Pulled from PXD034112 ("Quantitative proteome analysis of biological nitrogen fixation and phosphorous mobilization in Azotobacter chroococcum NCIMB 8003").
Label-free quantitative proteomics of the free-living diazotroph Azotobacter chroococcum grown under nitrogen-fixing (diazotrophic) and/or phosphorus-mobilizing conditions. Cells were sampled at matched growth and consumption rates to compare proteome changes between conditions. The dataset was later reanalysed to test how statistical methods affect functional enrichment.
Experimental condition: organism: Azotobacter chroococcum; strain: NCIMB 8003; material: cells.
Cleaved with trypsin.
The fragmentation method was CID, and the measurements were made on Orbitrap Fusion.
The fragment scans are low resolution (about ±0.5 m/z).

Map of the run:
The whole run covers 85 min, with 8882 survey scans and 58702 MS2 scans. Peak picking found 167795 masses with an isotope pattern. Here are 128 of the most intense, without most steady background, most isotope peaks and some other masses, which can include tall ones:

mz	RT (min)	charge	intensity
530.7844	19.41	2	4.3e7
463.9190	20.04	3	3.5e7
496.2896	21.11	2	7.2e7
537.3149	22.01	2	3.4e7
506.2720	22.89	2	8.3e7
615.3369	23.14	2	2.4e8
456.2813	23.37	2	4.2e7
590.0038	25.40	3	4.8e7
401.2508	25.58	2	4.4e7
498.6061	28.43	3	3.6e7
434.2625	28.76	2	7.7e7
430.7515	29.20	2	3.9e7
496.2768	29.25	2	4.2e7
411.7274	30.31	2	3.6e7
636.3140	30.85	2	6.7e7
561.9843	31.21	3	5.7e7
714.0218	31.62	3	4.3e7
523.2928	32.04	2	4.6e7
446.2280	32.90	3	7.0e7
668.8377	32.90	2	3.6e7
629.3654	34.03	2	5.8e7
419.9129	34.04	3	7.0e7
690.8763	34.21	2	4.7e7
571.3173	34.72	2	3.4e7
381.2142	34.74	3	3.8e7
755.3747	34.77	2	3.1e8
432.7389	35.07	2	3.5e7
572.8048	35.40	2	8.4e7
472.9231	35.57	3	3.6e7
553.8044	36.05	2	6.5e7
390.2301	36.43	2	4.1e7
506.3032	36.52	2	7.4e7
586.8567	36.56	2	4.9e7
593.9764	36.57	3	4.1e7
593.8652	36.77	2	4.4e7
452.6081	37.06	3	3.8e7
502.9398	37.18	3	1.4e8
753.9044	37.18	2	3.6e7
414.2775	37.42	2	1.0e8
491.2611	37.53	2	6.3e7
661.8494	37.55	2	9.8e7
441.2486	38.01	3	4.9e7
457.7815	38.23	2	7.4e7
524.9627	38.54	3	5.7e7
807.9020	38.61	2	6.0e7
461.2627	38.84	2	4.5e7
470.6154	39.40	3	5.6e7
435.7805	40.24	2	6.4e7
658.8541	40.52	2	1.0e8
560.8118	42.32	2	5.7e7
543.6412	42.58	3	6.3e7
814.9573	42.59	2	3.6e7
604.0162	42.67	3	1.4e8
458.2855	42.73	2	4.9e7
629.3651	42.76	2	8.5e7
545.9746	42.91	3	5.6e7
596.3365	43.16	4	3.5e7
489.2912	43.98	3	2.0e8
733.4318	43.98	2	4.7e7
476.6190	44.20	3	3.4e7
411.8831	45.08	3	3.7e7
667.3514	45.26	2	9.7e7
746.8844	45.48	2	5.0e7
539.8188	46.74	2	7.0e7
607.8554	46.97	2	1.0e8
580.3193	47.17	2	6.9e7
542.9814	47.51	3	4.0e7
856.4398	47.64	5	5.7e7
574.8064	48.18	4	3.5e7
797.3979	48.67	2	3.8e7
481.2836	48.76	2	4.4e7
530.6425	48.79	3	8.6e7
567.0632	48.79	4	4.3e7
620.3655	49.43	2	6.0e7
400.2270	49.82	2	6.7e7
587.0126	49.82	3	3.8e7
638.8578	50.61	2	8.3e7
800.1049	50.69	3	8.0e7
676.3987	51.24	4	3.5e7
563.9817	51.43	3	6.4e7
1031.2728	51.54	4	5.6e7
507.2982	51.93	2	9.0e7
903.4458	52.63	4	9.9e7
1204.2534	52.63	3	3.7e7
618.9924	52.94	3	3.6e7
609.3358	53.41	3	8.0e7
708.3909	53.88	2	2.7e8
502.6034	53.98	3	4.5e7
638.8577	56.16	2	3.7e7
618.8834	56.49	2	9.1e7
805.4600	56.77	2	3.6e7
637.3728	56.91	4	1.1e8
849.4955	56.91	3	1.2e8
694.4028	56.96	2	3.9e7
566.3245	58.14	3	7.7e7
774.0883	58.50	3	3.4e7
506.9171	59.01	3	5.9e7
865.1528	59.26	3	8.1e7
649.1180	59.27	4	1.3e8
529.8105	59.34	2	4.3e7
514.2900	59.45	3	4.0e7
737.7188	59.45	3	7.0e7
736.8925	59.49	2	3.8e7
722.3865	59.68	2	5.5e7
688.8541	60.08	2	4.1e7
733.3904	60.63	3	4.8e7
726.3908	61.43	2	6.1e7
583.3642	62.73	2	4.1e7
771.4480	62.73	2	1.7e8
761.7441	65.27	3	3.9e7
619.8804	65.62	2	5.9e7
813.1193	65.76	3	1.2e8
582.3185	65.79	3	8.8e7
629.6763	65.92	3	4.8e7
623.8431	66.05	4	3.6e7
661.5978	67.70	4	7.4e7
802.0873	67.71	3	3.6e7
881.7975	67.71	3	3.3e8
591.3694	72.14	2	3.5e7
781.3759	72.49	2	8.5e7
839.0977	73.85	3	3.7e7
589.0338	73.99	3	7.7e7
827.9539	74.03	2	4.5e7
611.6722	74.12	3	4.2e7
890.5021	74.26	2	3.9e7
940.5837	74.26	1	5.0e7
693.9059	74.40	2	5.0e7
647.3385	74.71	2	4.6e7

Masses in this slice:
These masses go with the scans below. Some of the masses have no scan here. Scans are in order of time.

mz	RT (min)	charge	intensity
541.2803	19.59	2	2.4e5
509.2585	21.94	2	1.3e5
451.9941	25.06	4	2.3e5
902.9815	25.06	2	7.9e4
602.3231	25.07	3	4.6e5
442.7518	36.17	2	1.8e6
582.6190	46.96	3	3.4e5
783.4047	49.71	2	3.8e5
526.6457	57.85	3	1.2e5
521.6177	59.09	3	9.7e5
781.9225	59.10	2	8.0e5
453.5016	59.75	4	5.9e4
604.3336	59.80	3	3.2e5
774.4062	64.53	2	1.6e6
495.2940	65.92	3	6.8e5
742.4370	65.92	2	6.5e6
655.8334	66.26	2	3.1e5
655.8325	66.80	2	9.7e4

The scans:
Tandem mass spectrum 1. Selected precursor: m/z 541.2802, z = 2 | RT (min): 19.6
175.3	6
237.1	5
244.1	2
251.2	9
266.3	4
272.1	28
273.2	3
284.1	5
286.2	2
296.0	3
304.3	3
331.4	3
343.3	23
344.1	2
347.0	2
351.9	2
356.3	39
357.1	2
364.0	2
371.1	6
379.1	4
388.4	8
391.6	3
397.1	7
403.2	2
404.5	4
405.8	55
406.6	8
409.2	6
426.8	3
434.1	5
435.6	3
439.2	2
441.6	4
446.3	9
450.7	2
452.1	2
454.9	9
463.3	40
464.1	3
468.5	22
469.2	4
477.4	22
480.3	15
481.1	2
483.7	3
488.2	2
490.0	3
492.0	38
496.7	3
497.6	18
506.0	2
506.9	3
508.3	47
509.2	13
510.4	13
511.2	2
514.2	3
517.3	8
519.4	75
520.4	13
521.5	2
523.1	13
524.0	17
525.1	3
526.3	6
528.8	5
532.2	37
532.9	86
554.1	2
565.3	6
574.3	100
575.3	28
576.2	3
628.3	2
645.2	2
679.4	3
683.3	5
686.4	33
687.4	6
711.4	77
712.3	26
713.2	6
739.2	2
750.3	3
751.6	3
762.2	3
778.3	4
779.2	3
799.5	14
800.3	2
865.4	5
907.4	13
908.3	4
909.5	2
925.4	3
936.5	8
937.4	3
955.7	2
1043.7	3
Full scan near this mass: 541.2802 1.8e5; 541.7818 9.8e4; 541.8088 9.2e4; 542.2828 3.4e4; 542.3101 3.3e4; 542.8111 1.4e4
Candidate: VGDVHGNVER
Confidence in the match: 99%
Labelled peaks:
* 574.3 = y5
* 711.4 = y6
* 405.8 = y7^2
* 508.3 = b5
* 463.3 = y8^2
* 356.3 = y6^2
* 492.0 = y9^2
* 532.2 = p-H2O^2
* 575.3 = y5 iso1
* 272.1 = b3
* 712.3 = y6 iso1
* 343.3 = a4
* 480.3 = a5
* 509.2 = b5 iso1
* 907.4 = b9
* 517.3 = y4
* 371.1 = b4
* 175.3 = y1
* 565.3 = b6
* 908.3 = b9 iso1
* 304.3 = y2
* 925.4 = y8
* 679.4 = b7
* 403.2 = y3
* 244.1 = a3
* 286.2 = y2-H2O

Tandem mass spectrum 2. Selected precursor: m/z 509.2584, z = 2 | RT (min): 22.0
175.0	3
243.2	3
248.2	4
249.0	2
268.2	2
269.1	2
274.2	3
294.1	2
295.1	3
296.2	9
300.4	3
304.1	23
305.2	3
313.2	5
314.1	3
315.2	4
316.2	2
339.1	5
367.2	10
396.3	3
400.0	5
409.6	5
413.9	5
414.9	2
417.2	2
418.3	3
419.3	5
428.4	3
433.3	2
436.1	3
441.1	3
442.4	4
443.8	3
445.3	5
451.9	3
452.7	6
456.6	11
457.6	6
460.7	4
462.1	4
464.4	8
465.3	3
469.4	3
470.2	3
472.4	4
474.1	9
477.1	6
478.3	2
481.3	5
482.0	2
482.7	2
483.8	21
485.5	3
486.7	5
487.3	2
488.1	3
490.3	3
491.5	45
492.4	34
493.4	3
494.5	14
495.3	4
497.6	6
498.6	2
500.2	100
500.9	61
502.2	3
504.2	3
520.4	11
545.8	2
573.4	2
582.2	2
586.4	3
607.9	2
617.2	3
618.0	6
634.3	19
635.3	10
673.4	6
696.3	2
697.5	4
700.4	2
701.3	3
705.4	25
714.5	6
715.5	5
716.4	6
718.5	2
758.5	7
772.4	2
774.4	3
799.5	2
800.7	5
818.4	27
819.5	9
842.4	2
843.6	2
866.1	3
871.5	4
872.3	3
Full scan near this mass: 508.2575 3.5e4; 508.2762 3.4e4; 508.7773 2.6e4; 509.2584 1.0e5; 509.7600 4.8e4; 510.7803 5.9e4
Candidate: QALANTDER
Confidence in the match: 99%
Labelled peaks:
* 500.2 = p-H2O^2
* 818.4 = y7
* 705.4 = y6
* 304.1 = y2
* 634.3 = y5
* 520.4 = y4
* 635.3 = y5 iso1
* 367.2 = b4-NH3
* 819.5 = y7 iso1
* 296.2 = b3-NH3
* 313.2 = b3
* 419.3 = y3
* 481.3 = b5-NH3
* 871.5 = y8-H2O

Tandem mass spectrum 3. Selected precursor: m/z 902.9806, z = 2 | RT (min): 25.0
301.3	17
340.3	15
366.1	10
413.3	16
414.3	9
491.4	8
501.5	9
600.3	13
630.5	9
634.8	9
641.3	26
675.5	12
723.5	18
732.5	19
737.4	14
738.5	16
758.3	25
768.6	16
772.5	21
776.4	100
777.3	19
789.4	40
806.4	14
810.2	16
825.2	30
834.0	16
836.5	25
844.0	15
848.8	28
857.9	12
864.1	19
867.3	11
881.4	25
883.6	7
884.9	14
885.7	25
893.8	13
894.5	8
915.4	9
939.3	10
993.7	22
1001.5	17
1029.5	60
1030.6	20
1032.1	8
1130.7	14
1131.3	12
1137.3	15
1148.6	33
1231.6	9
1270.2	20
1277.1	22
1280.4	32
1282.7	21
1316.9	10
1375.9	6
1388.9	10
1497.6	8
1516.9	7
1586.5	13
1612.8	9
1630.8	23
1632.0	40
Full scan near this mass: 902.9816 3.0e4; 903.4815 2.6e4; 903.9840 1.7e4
Candidate: YHTVRGSLDTTGVKDR
Confidence in the match: 99%
Labelled peaks:
* 776.4 = y7
* 1029.5 = b9
* 1148.6 = y11
* 758.3 = y7-H2O or b14^2
* 1630.8 = b15
* 1030.6 = b9 iso1
* 777.3 = y7 iso1
* 675.5 = y6
* 1231.6 = b11
* 1612.8 = b15-H2O

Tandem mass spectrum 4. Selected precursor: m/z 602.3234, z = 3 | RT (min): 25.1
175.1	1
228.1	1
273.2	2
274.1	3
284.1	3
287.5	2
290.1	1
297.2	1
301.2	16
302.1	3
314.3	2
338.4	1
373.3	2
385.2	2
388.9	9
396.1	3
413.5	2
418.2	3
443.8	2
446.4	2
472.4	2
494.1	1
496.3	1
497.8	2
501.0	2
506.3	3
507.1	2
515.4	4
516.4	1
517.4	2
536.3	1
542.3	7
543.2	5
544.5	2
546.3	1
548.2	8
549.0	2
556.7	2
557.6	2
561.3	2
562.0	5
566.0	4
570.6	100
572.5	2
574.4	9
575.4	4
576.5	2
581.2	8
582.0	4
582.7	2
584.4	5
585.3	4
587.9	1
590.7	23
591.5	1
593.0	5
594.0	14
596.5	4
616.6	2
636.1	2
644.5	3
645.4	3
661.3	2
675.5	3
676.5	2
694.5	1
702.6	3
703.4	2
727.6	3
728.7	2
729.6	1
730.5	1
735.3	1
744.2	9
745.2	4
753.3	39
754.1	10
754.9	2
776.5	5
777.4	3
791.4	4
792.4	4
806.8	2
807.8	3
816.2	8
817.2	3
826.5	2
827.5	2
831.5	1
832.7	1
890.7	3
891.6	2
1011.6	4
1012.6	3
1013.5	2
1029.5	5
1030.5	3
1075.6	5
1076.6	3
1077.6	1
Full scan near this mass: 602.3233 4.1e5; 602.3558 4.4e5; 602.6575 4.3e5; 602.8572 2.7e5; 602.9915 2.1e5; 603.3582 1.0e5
Same neutral mass as scan 3, in a different charge state and at about the same time. Shared peaks include scan 3's b9, y6 and y7.
Candidate: YHTVRGSLDTTGVKDR
Confidence in the match: 99%
Labelled peaks:
* 753.3 = y14^2
* 301.2 = b2
* 574.4 = y5
* 388.9 = y7^2
* 744.2 = y14-H2O^2
* 548.2 = y15^3
* 816.2 = b15^2
* 776.5 = y7
* 1029.5 = b9
* 515.4 = b9^2
* 575.4 = y5 iso1
* 675.5 = y6
* 418.2 = y3
* 702.6 = y13^2
* 777.4 = y7 iso1
* 1030.5 = b9 iso1
* 676.5 = y6 iso1

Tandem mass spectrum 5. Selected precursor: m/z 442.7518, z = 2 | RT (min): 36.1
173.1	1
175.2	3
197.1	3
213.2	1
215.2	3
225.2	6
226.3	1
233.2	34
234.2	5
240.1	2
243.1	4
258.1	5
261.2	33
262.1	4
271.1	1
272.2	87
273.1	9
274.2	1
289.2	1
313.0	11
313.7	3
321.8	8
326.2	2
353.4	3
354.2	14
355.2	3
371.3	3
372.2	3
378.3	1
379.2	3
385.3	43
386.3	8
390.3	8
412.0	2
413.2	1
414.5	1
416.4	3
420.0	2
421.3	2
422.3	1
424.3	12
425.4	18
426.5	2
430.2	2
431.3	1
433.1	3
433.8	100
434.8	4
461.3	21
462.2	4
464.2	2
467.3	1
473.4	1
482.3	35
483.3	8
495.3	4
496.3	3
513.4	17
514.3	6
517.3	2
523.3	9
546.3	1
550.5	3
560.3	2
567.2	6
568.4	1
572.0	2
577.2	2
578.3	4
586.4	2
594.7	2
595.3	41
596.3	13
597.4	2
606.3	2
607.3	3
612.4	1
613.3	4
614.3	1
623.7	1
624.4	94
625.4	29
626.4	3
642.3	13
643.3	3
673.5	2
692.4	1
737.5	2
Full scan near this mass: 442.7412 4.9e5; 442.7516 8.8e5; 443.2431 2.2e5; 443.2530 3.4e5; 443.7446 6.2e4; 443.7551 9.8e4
Candidate: ELAAEVPR
Confidence in the match: 45%
Alternative assignments: M[Oxidation]LGHRVR, probability 10%; EALAEVPR, probability 5%; other, probability 40%
Labelled peaks under the best match:
* 433.8 = p-H2O^2
* 272.2 = y2
* 385.3 = b4
* 595.3 = b6-H2O
* 354.2 = y3-NH3
* 642.3 = y6
* 596.3 = b6-H2O iso1
* 313.0 = y6-H2O^2
* 386.3 = b4 iso1
* 225.2 = b2-H2O
* 243.1 = b2
* 613.3 = b6
* 643.3 = y6 iso1
* 215.2 = a2
* 371.3 = y3
* 355.2 = y3-NH3 iso1
* 175.2 = y1
* 737.5 = y7-H2O
* 614.3 = b6 iso1

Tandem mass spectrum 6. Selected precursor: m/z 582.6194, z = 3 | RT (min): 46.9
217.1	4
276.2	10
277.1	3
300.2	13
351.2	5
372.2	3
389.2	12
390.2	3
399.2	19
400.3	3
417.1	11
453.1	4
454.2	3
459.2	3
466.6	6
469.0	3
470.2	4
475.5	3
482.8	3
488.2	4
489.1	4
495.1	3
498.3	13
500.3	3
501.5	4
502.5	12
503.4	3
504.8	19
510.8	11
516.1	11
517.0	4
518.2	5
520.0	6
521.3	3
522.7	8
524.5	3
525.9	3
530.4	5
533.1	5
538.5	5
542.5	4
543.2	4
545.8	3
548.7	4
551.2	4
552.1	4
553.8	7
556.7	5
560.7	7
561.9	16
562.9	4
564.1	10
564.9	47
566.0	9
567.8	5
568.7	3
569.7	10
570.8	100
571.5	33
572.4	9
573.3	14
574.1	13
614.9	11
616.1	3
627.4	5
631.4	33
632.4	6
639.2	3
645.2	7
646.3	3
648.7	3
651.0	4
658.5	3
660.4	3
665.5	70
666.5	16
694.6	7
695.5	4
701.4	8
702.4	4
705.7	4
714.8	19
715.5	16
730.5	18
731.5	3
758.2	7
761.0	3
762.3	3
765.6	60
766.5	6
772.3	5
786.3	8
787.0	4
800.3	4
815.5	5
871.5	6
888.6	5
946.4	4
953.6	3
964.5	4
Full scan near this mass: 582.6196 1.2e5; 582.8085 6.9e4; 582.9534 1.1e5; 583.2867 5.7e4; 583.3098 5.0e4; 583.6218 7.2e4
Candidate: no reliable match

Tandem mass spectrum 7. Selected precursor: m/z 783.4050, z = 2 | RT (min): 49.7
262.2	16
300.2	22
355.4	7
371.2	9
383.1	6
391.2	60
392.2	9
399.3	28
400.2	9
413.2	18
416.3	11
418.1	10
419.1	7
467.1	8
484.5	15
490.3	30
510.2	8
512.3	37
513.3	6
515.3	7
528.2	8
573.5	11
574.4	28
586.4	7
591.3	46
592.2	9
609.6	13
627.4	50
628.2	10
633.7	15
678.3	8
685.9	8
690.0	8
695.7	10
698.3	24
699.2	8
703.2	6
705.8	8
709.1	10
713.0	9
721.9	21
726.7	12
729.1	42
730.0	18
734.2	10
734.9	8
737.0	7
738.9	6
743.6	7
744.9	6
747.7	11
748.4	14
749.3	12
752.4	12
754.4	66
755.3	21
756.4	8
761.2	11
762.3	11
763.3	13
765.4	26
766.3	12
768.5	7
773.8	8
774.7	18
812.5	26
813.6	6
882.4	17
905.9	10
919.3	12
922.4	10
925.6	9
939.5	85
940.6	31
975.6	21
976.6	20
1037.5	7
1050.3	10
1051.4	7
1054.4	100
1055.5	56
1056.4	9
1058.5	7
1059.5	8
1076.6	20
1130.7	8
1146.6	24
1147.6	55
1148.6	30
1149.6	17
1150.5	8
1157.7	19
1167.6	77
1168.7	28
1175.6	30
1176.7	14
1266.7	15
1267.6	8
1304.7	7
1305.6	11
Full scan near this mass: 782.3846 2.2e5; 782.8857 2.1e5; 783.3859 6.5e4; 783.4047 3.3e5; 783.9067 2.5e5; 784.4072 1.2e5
Candidate: VAEVLDGQYTVESR
Confidence in the match: 99%
Labelled peaks:
* 1054.4 = y9
* 939.5 = y8
* 1167.6 = y10
* 754.4 = y6
* 391.2 = y3
* 1055.5 = y9 iso1
* 627.4 = b6
* 591.3 = y5
* 512.3 = b5
* 940.6 = y8 iso1
* 490.3 = y4
* 1175.6 = b11
* 399.3 = b4
* 1168.7 = y10 iso1
* 812.5 = b8
* 698.3 = y12^2
* 300.2 = b3
* 975.6 = b9
* 755.3 = y6 iso1
* 1076.6 = b10
* 774.7 = p-H2O^2
* 882.4 = y7
* 262.2 = y2
* 1266.7 = y11
* 1176.7 = b11 iso1
* 628.2 = b6 iso1
* 592.2 = y5 iso1
* 392.2 = y3 iso1
* 371.2 = a4
* 400.2 = b4 iso1
* 1267.6 = y11 iso1
* 1059.5 = b10-NH3
* 1304.7 = b12
* 1058.5 = b10-H2O
* 1037.5 = y9-NH3
* 813.6 = b8 iso1
* 513.3 = b5 iso1

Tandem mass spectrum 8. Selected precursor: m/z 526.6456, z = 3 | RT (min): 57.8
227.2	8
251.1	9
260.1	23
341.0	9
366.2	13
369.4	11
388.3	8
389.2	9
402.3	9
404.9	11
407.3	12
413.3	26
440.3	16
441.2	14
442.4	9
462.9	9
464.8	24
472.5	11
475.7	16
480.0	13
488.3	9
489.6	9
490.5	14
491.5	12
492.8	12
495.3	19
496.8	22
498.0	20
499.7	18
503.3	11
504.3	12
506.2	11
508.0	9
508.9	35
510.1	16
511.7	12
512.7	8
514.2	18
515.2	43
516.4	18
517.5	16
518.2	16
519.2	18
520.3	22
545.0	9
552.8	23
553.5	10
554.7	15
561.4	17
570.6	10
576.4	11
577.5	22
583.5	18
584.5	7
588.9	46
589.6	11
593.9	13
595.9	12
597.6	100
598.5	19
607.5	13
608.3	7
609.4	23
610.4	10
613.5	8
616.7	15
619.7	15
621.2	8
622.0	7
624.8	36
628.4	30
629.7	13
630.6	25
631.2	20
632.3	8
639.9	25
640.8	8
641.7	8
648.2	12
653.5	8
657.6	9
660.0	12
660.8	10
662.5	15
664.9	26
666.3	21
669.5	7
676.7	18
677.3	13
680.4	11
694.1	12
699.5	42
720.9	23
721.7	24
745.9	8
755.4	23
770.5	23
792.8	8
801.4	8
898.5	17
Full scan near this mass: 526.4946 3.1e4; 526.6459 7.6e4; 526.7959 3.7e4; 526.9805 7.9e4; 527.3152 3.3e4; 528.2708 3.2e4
Candidate: HLDDKAGAAALLAALK
Confidence in the match: 99%
Labelled peaks:
* 588.9 = b12^2
* 515.2 = y5
* 699.5 = y7
* 624.8 = b13^2
* 628.4 = y6
* 720.9 = y15^2
* 260.1 = y2
* 770.5 = y8
* 609.4 = b5
* 516.4 = y5 iso1
* 898.5 = y10
* 366.2 = b3
* 660.0 = b14^2
* 680.4 = b6
* 610.4 = b5 iso1
* 251.1 = b2
* 402.3 = y4

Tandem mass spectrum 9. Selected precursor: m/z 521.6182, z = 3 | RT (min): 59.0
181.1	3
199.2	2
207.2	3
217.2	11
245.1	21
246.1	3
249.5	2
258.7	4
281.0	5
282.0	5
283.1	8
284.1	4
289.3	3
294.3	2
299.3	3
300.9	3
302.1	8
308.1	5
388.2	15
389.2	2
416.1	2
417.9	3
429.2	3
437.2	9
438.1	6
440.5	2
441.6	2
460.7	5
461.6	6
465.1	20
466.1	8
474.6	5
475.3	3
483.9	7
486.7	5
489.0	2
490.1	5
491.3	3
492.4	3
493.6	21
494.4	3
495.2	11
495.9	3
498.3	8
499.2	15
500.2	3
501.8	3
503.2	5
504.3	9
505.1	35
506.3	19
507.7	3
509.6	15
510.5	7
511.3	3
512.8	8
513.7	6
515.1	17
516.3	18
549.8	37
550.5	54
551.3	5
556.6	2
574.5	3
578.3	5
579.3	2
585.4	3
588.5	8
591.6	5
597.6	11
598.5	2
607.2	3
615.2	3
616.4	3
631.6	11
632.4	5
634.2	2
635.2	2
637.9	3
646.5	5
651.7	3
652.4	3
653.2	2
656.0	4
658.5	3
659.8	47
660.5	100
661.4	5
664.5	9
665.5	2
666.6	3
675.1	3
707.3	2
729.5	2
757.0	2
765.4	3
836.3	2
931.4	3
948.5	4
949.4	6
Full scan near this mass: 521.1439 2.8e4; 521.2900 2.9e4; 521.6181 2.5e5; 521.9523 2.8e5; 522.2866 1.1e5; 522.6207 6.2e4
Candidate: DEGYIEKLVQVNR
Confidence in the match: 99%
Labelled peaks:
* 659.8 = y11^2
* 549.8 = y9^2
* 245.1 = b2
* 493.6 = y8^2
* 465.1 = b4
* 516.3 = y4
* 388.2 = y3
* 499.2 = y4-NH3
* 631.6 = y10^2
* 437.2 = a4
* 498.3 = y4-H2O
* 588.5 = b10^2
* 466.1 = b4 iso1
* 302.1 = b3
* 578.3 = b5
* 948.5 = b8
* 500.2 = y4-NH3 iso1
* 389.2 = y3 iso1
* 707.3 = b6

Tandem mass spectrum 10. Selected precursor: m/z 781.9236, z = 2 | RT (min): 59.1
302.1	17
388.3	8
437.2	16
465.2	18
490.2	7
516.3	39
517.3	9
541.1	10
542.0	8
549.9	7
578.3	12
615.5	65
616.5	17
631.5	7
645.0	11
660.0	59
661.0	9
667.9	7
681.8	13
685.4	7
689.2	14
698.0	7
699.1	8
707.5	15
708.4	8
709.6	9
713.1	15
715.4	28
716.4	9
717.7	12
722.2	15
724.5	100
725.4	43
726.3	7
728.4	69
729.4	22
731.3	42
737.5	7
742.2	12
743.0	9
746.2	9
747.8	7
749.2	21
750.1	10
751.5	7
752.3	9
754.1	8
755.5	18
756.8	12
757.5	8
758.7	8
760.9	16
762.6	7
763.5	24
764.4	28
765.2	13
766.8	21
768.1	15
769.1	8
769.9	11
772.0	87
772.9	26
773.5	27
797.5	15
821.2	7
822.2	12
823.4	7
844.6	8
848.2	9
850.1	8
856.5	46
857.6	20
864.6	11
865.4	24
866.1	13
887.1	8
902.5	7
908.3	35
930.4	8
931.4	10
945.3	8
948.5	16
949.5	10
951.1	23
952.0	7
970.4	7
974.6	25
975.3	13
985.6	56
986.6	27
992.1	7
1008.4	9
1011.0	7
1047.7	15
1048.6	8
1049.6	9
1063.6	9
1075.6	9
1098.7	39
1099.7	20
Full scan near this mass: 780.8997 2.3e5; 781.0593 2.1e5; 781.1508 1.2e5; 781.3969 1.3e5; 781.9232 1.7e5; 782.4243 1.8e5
Same neutral mass as scan 9, in a different charge state and at about the same time. Recurring here: scan 9's b4, b5, b8, y3, y4, y9^2, y10^2 and y11^2.
Candidate: DEGYIEKLVQVNR
Confidence in the match: 99%
Labelled peaks:
* 724.5 = y12^2
* 728.4 = y6
* 615.5 = y5
* 660.0 = y11^2
* 985.6 = y8
* 856.5 = y7
* 516.3 = y4
* 1098.7 = y9
* 986.6 = y8 iso1
* 729.4 = y6 iso1
* 857.6 = y7 iso1
* 1099.7 = y9 iso1
* 465.2 = b4
* 302.1 = b3
* 616.5 = y5 iso1
* 948.5 = b8
* 437.2 = a4
* 578.3 = b5
* 949.5 = b8 iso1
* 931.4 = b8-NH3
* 517.3 = y4 iso1
* 388.3 = y3
* 930.4 = b8-H2O
* 631.5 = y10^2
* 549.9 = y9^2

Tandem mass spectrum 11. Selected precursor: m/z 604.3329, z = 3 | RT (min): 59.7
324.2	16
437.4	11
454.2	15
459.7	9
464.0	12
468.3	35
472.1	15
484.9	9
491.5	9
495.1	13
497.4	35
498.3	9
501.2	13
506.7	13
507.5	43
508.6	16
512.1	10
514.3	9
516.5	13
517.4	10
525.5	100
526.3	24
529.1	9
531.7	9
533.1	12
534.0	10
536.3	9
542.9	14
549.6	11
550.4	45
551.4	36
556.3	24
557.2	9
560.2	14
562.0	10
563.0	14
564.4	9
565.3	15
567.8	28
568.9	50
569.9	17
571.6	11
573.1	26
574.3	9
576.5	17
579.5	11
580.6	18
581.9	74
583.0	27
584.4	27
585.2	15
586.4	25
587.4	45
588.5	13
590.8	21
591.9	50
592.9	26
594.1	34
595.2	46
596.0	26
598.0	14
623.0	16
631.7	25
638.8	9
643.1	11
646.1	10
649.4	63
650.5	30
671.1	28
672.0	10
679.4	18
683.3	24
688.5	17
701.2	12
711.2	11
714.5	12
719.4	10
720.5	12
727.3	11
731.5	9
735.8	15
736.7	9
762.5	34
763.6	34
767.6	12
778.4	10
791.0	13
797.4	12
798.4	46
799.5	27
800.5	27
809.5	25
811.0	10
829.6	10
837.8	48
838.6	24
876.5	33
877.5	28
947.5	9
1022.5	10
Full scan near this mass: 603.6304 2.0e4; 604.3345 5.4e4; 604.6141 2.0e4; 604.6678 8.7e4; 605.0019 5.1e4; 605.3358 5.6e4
Candidate: HGFELVDHNLVLYVR
Confidence in the match: 99%
Labelled peaks:
* 525.5 = b9^2
* 581.9 = b10^2
* 649.4 = y5
* 837.8 = y14^2
* 798.4 = b7
* 550.4 = y4
* 507.5 = y8^2
* 468.3 = b8^2
* 762.5 = y6
* 876.5 = y7
* 650.5 = y5 iso1
* 671.1 = y11^2
* 584.4 = b5
* 799.5 = b7 iso1
* 683.3 = b6
* 324.2 = b3-H2O

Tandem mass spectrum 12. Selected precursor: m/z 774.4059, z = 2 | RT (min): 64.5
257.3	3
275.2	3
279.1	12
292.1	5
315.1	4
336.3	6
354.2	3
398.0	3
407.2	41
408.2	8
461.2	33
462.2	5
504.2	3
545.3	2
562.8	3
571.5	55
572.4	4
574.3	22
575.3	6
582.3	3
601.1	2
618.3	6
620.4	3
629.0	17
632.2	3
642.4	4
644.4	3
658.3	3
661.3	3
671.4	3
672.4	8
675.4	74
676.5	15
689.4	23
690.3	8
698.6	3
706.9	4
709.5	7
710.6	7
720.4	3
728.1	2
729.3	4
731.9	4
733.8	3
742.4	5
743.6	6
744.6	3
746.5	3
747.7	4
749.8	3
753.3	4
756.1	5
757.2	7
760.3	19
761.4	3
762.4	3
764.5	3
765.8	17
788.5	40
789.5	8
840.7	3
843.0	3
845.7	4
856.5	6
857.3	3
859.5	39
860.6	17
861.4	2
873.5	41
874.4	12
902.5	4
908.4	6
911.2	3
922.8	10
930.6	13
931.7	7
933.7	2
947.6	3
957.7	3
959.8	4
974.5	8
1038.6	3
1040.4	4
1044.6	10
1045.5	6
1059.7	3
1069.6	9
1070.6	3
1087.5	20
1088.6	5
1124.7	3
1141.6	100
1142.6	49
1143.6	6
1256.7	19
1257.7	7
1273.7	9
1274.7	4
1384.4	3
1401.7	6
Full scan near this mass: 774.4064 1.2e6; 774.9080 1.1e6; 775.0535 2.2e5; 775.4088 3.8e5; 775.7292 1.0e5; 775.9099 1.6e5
Candidate: AGYDPNAAITLWQK
Confidence in the match: 70%
Alternative assignments: AGYDPNAALTLWQK, probability 25%
The sequence fits with Ile and with Leu.
Labelled peaks under the best match:
* 1141.6 = y10
* 675.4 = y5
* 571.5 = y10^2
* 1142.6 = y10 iso1
* 407.2 = b4
* 873.5 = b9
* 788.5 = y6
* 859.5 = y7
* 461.2 = y3
* 689.4 = b7
* 574.3 = y4
* 1087.5 = b11
* 760.3 = b8
* 1256.7 = y11
* 860.6 = y7 iso1
* 629.0 = y11^2
* 676.5 = y5 iso1
* 930.6 = y8
* 874.4 = b9 iso1
* 1044.6 = y9
* 1273.7 = b12
* 1069.6 = b11-H2O
* 690.3 = b7 iso1
* 974.5 = b10
* 408.2 = b4 iso1
* 672.4 = b7-NH3
* 789.5 = y6 iso1
* 1257.7 = y11 iso1
* 931.7 = y8 iso1
* 618.3 = b6
* 575.3 = y4 iso1
* 856.5 = b9-NH3
* 1045.5 = y9 iso1
* 1088.6 = b11 iso1
* 742.4 = b8-H2O
* 462.2 = y3 iso1
* 292.1 = b3
* 1274.7 = b12 iso1
* 257.3 = y2-H2O
* 761.4 = b8 iso1
* 504.2 = b5
* 661.3 = a7
* 857.3 = b9-NH3 iso1
* 671.4 = b7-H2O
* 275.2 = y2
* 1124.7 = y10-NH3

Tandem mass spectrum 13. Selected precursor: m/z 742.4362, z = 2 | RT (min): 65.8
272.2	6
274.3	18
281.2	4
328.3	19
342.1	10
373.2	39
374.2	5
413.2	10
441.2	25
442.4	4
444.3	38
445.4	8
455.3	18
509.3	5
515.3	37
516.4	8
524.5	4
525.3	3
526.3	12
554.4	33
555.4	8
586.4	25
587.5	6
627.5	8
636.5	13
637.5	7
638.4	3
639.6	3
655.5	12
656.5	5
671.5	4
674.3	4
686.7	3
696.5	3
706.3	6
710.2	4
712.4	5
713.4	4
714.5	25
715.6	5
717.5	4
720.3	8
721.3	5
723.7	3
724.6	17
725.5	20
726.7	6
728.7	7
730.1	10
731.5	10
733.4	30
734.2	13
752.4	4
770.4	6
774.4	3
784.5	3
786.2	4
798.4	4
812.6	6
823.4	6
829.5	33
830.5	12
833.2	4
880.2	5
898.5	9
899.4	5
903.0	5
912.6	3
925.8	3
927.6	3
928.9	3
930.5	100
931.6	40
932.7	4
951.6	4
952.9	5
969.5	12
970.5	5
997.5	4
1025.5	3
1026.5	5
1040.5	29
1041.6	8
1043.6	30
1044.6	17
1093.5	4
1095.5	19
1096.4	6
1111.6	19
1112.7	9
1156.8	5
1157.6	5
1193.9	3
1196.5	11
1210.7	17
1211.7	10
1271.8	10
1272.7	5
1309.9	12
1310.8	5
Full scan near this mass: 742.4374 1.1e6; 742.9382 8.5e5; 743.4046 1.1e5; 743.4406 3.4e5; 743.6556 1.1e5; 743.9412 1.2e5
Candidate: IVDLLTDQAAAVVR
Confidence in the match: 99%
Labelled peaks:
* 930.5 = y9
* 931.6 = y9 iso1
* 373.2 = y3
* 444.3 = y4
* 515.3 = y5
* 554.4 = b5
* 829.5 = y8
* 733.4 = p-H2O^2
* 1043.6 = y10
* 1040.5 = b10
* 586.4 = y6
* 441.2 = b4
* 714.5 = y7
* 328.3 = b3
* 1111.6 = b11
* 274.3 = y2
* 1210.7 = b12
* 1044.6 = y10 iso1
* 636.5 = y12^2
* 1309.9 = b13
* 655.5 = b6
* 830.5 = y8 iso1
* 969.5 = b9
* 526.3 = a5
* 1271.8 = y12
* 1211.7 = b12 iso1
* 898.5 = b8
* 1112.7 = b11 iso1
* 516.4 = y5 iso1
* 1041.6 = b10 iso1
* 555.4 = b5 iso1
* 445.4 = y4 iso1
* 587.5 = y6 iso1
* 770.4 = b7
* 374.2 = y3 iso1
* 656.5 = b6 iso1
* 1156.8 = y11
* 970.5 = b9 iso1
* 715.6 = y7 iso1
* 899.4 = b8 iso1
* 1310.8 = b13 iso1
* 1157.6 = y11 iso1
* 1272.7 = y12 iso1
* 752.4 = b7-H2O
* 951.6 = b9-H2O
* 442.4 = b4 iso1
* 912.6 = y9-H2O
* 696.5 = y7-H2O

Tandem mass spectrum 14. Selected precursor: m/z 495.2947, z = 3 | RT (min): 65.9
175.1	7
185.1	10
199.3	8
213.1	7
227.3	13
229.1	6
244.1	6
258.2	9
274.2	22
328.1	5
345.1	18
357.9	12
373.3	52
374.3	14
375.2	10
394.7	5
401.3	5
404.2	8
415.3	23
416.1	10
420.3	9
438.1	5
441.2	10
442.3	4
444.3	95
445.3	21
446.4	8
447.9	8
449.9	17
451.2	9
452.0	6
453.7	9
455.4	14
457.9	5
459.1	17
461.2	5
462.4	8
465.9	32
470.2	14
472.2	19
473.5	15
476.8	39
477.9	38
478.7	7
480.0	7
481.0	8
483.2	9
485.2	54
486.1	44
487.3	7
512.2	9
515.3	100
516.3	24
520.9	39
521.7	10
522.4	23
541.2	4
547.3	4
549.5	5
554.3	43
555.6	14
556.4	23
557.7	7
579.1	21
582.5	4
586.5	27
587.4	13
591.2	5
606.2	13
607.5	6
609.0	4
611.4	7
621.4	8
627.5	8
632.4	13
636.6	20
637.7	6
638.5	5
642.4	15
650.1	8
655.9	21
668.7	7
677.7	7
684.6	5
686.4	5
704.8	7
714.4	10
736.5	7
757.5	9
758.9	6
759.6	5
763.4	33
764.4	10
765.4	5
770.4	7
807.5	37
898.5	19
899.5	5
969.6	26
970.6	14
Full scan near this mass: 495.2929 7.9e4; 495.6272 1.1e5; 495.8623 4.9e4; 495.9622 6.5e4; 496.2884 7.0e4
Same neutral mass as scan 13, in a different charge state and at about the same time. Shared peaks include that scan's b9, y2, y3, y4, y5, y6, y7 and y12^2.
Candidate: IVDLLTDQAAAVVR
Confidence in the match: 99%
Labelled peaks:
* 515.3 = y5
* 444.3 = y4
* 485.2 = b9^2
* 373.3 = y3
* 554.3 = b5
* 520.9 = b10^2
* 465.9 = y9^2
* 586.5 = y6
* 969.6 = b9
* 516.3 = y5 iso1
* 522.4 = y10^2
* 556.4 = b11^2
* 415.3 = y8^2
* 274.2 = y2
* 445.3 = y4 iso1
* 579.1 = y11^2
* 636.6 = y12^2
* 898.5 = b8
* 449.9 = b8^2
* 374.3 = y3 iso1
* 970.6 = b9 iso1
* 587.4 = y6 iso1
* 357.9 = y7^2
* 714.4 = y7
* 258.2 = y5^2
* 770.4 = b7
* 175.1 = y1
* 899.5 = b8 iso1

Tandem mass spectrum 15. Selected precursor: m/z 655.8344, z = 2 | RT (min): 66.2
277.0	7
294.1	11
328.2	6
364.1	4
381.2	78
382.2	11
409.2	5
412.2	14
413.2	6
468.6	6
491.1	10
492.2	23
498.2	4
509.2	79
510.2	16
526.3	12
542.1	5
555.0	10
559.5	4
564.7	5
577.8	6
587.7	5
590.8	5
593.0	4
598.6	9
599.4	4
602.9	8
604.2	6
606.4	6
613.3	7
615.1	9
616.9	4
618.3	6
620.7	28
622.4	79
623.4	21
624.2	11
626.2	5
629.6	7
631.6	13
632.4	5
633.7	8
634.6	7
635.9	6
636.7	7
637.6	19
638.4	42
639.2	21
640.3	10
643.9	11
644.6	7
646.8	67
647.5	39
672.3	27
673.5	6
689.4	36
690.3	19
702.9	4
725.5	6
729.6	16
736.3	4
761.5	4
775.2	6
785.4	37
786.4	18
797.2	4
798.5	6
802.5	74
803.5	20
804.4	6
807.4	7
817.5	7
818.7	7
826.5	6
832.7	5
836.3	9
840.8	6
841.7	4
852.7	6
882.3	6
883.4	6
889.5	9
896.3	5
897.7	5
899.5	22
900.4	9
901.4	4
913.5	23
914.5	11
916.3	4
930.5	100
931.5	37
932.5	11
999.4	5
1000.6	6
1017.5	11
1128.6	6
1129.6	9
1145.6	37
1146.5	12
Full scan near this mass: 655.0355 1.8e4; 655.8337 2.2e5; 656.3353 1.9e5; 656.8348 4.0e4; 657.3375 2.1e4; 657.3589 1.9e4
Candidate: IGLQNYLQSQM[Oxidation]
Confidence in the match: 99%
Labelled peaks:
* 930.5 = b8
* 622.4 = y5
* 509.2 = y4
* 381.2 = y3
* 802.5 = b7
* 646.8 = p-H2O^2
* 1145.6 = b10
* 785.4 = y6
* 931.5 = b8 iso1
* 689.4 = b6
* 672.3 = b6-NH3
* 492.2 = y4-NH3
* 913.5 = b8-NH3
* 899.5 = y7
* 623.4 = y5 iso1
* 803.5 = b7 iso1
* 690.3 = b6 iso1
* 786.4 = y6 iso1
* 510.2 = y4 iso1
* 412.2 = b4
* 1146.5 = b10 iso1
* 526.3 = b5
* 294.1 = y2
* 1017.5 = b9
* 914.5 = b8-NH3 iso1
* 382.2 = y3 iso1
* 900.4 = y7 iso1
* 1128.6 = b10-NH3
* 1000.6 = b9-NH3
* 673.5 = b6-NH3 iso1
* 364.1 = y3-NH3

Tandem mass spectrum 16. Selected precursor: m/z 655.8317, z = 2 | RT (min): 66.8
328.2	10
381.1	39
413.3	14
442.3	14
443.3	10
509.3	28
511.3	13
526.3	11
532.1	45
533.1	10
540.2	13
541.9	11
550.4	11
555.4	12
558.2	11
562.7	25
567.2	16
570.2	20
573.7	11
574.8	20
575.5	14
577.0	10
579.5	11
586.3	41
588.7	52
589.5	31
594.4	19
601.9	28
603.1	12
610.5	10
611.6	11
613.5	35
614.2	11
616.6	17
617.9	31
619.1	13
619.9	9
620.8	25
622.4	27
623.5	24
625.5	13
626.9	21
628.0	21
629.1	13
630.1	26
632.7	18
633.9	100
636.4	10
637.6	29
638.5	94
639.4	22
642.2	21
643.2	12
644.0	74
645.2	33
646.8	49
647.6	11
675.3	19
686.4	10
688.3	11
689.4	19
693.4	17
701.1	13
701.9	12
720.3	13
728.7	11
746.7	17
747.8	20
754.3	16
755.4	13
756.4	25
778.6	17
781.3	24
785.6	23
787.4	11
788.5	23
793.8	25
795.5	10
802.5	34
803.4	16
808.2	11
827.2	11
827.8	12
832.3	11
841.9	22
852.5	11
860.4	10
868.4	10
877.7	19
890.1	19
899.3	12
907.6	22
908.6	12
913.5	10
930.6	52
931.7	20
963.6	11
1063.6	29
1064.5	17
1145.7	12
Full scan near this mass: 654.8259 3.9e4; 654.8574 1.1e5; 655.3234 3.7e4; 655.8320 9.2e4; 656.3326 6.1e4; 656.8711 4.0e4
Same precursor as scan 15. The peaks in common include scan 15's b5, b6, b7, b8, b10, y3, y4 and y5.
Candidate: IGLQNYLQSQM[Oxidation]
Confidence in the match: 90%
Labelled peaks:
* 930.6 = b8
* 646.8 = p-H2O^2
* 381.1 = y3
* 802.5 = b7
* 509.3 = y4
* 622.4 = y5
* 931.7 = b8 iso1
* 689.4 = b6
* 803.4 = b7 iso1
* 1145.7 = b10
* 526.3 = b5

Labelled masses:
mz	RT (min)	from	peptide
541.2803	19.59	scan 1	VGDVHGNVER
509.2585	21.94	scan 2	QALANTDER
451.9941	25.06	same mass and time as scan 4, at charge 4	YHTVRGSLDTTGVKDR
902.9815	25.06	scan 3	YHTVRGSLDTTGVKDR
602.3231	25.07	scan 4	YHTVRGSLDTTGVKDR
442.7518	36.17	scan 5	ELAAEVPR (only a guess)
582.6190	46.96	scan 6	unassigned
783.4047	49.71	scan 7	VAEVLDGQYTVESR
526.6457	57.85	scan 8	HLDDKAGAAALLAALK
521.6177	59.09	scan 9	DEGYIEKLVQVNR
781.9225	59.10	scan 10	DEGYIEKLVQVNR
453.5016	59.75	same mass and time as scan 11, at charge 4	HGFELVDHNLVLYVR
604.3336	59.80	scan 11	HGFELVDHNLVLYVR
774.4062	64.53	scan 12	AGYDPNAAITLWQK (I or L uncertain)
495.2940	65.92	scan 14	IVDLLTDQAAAVVR
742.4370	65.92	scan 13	IVDLLTDQAAAVVR
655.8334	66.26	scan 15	IGLQNYLQSQM[Oxidation]
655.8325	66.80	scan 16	IGLQNYLQSQM[Oxidation]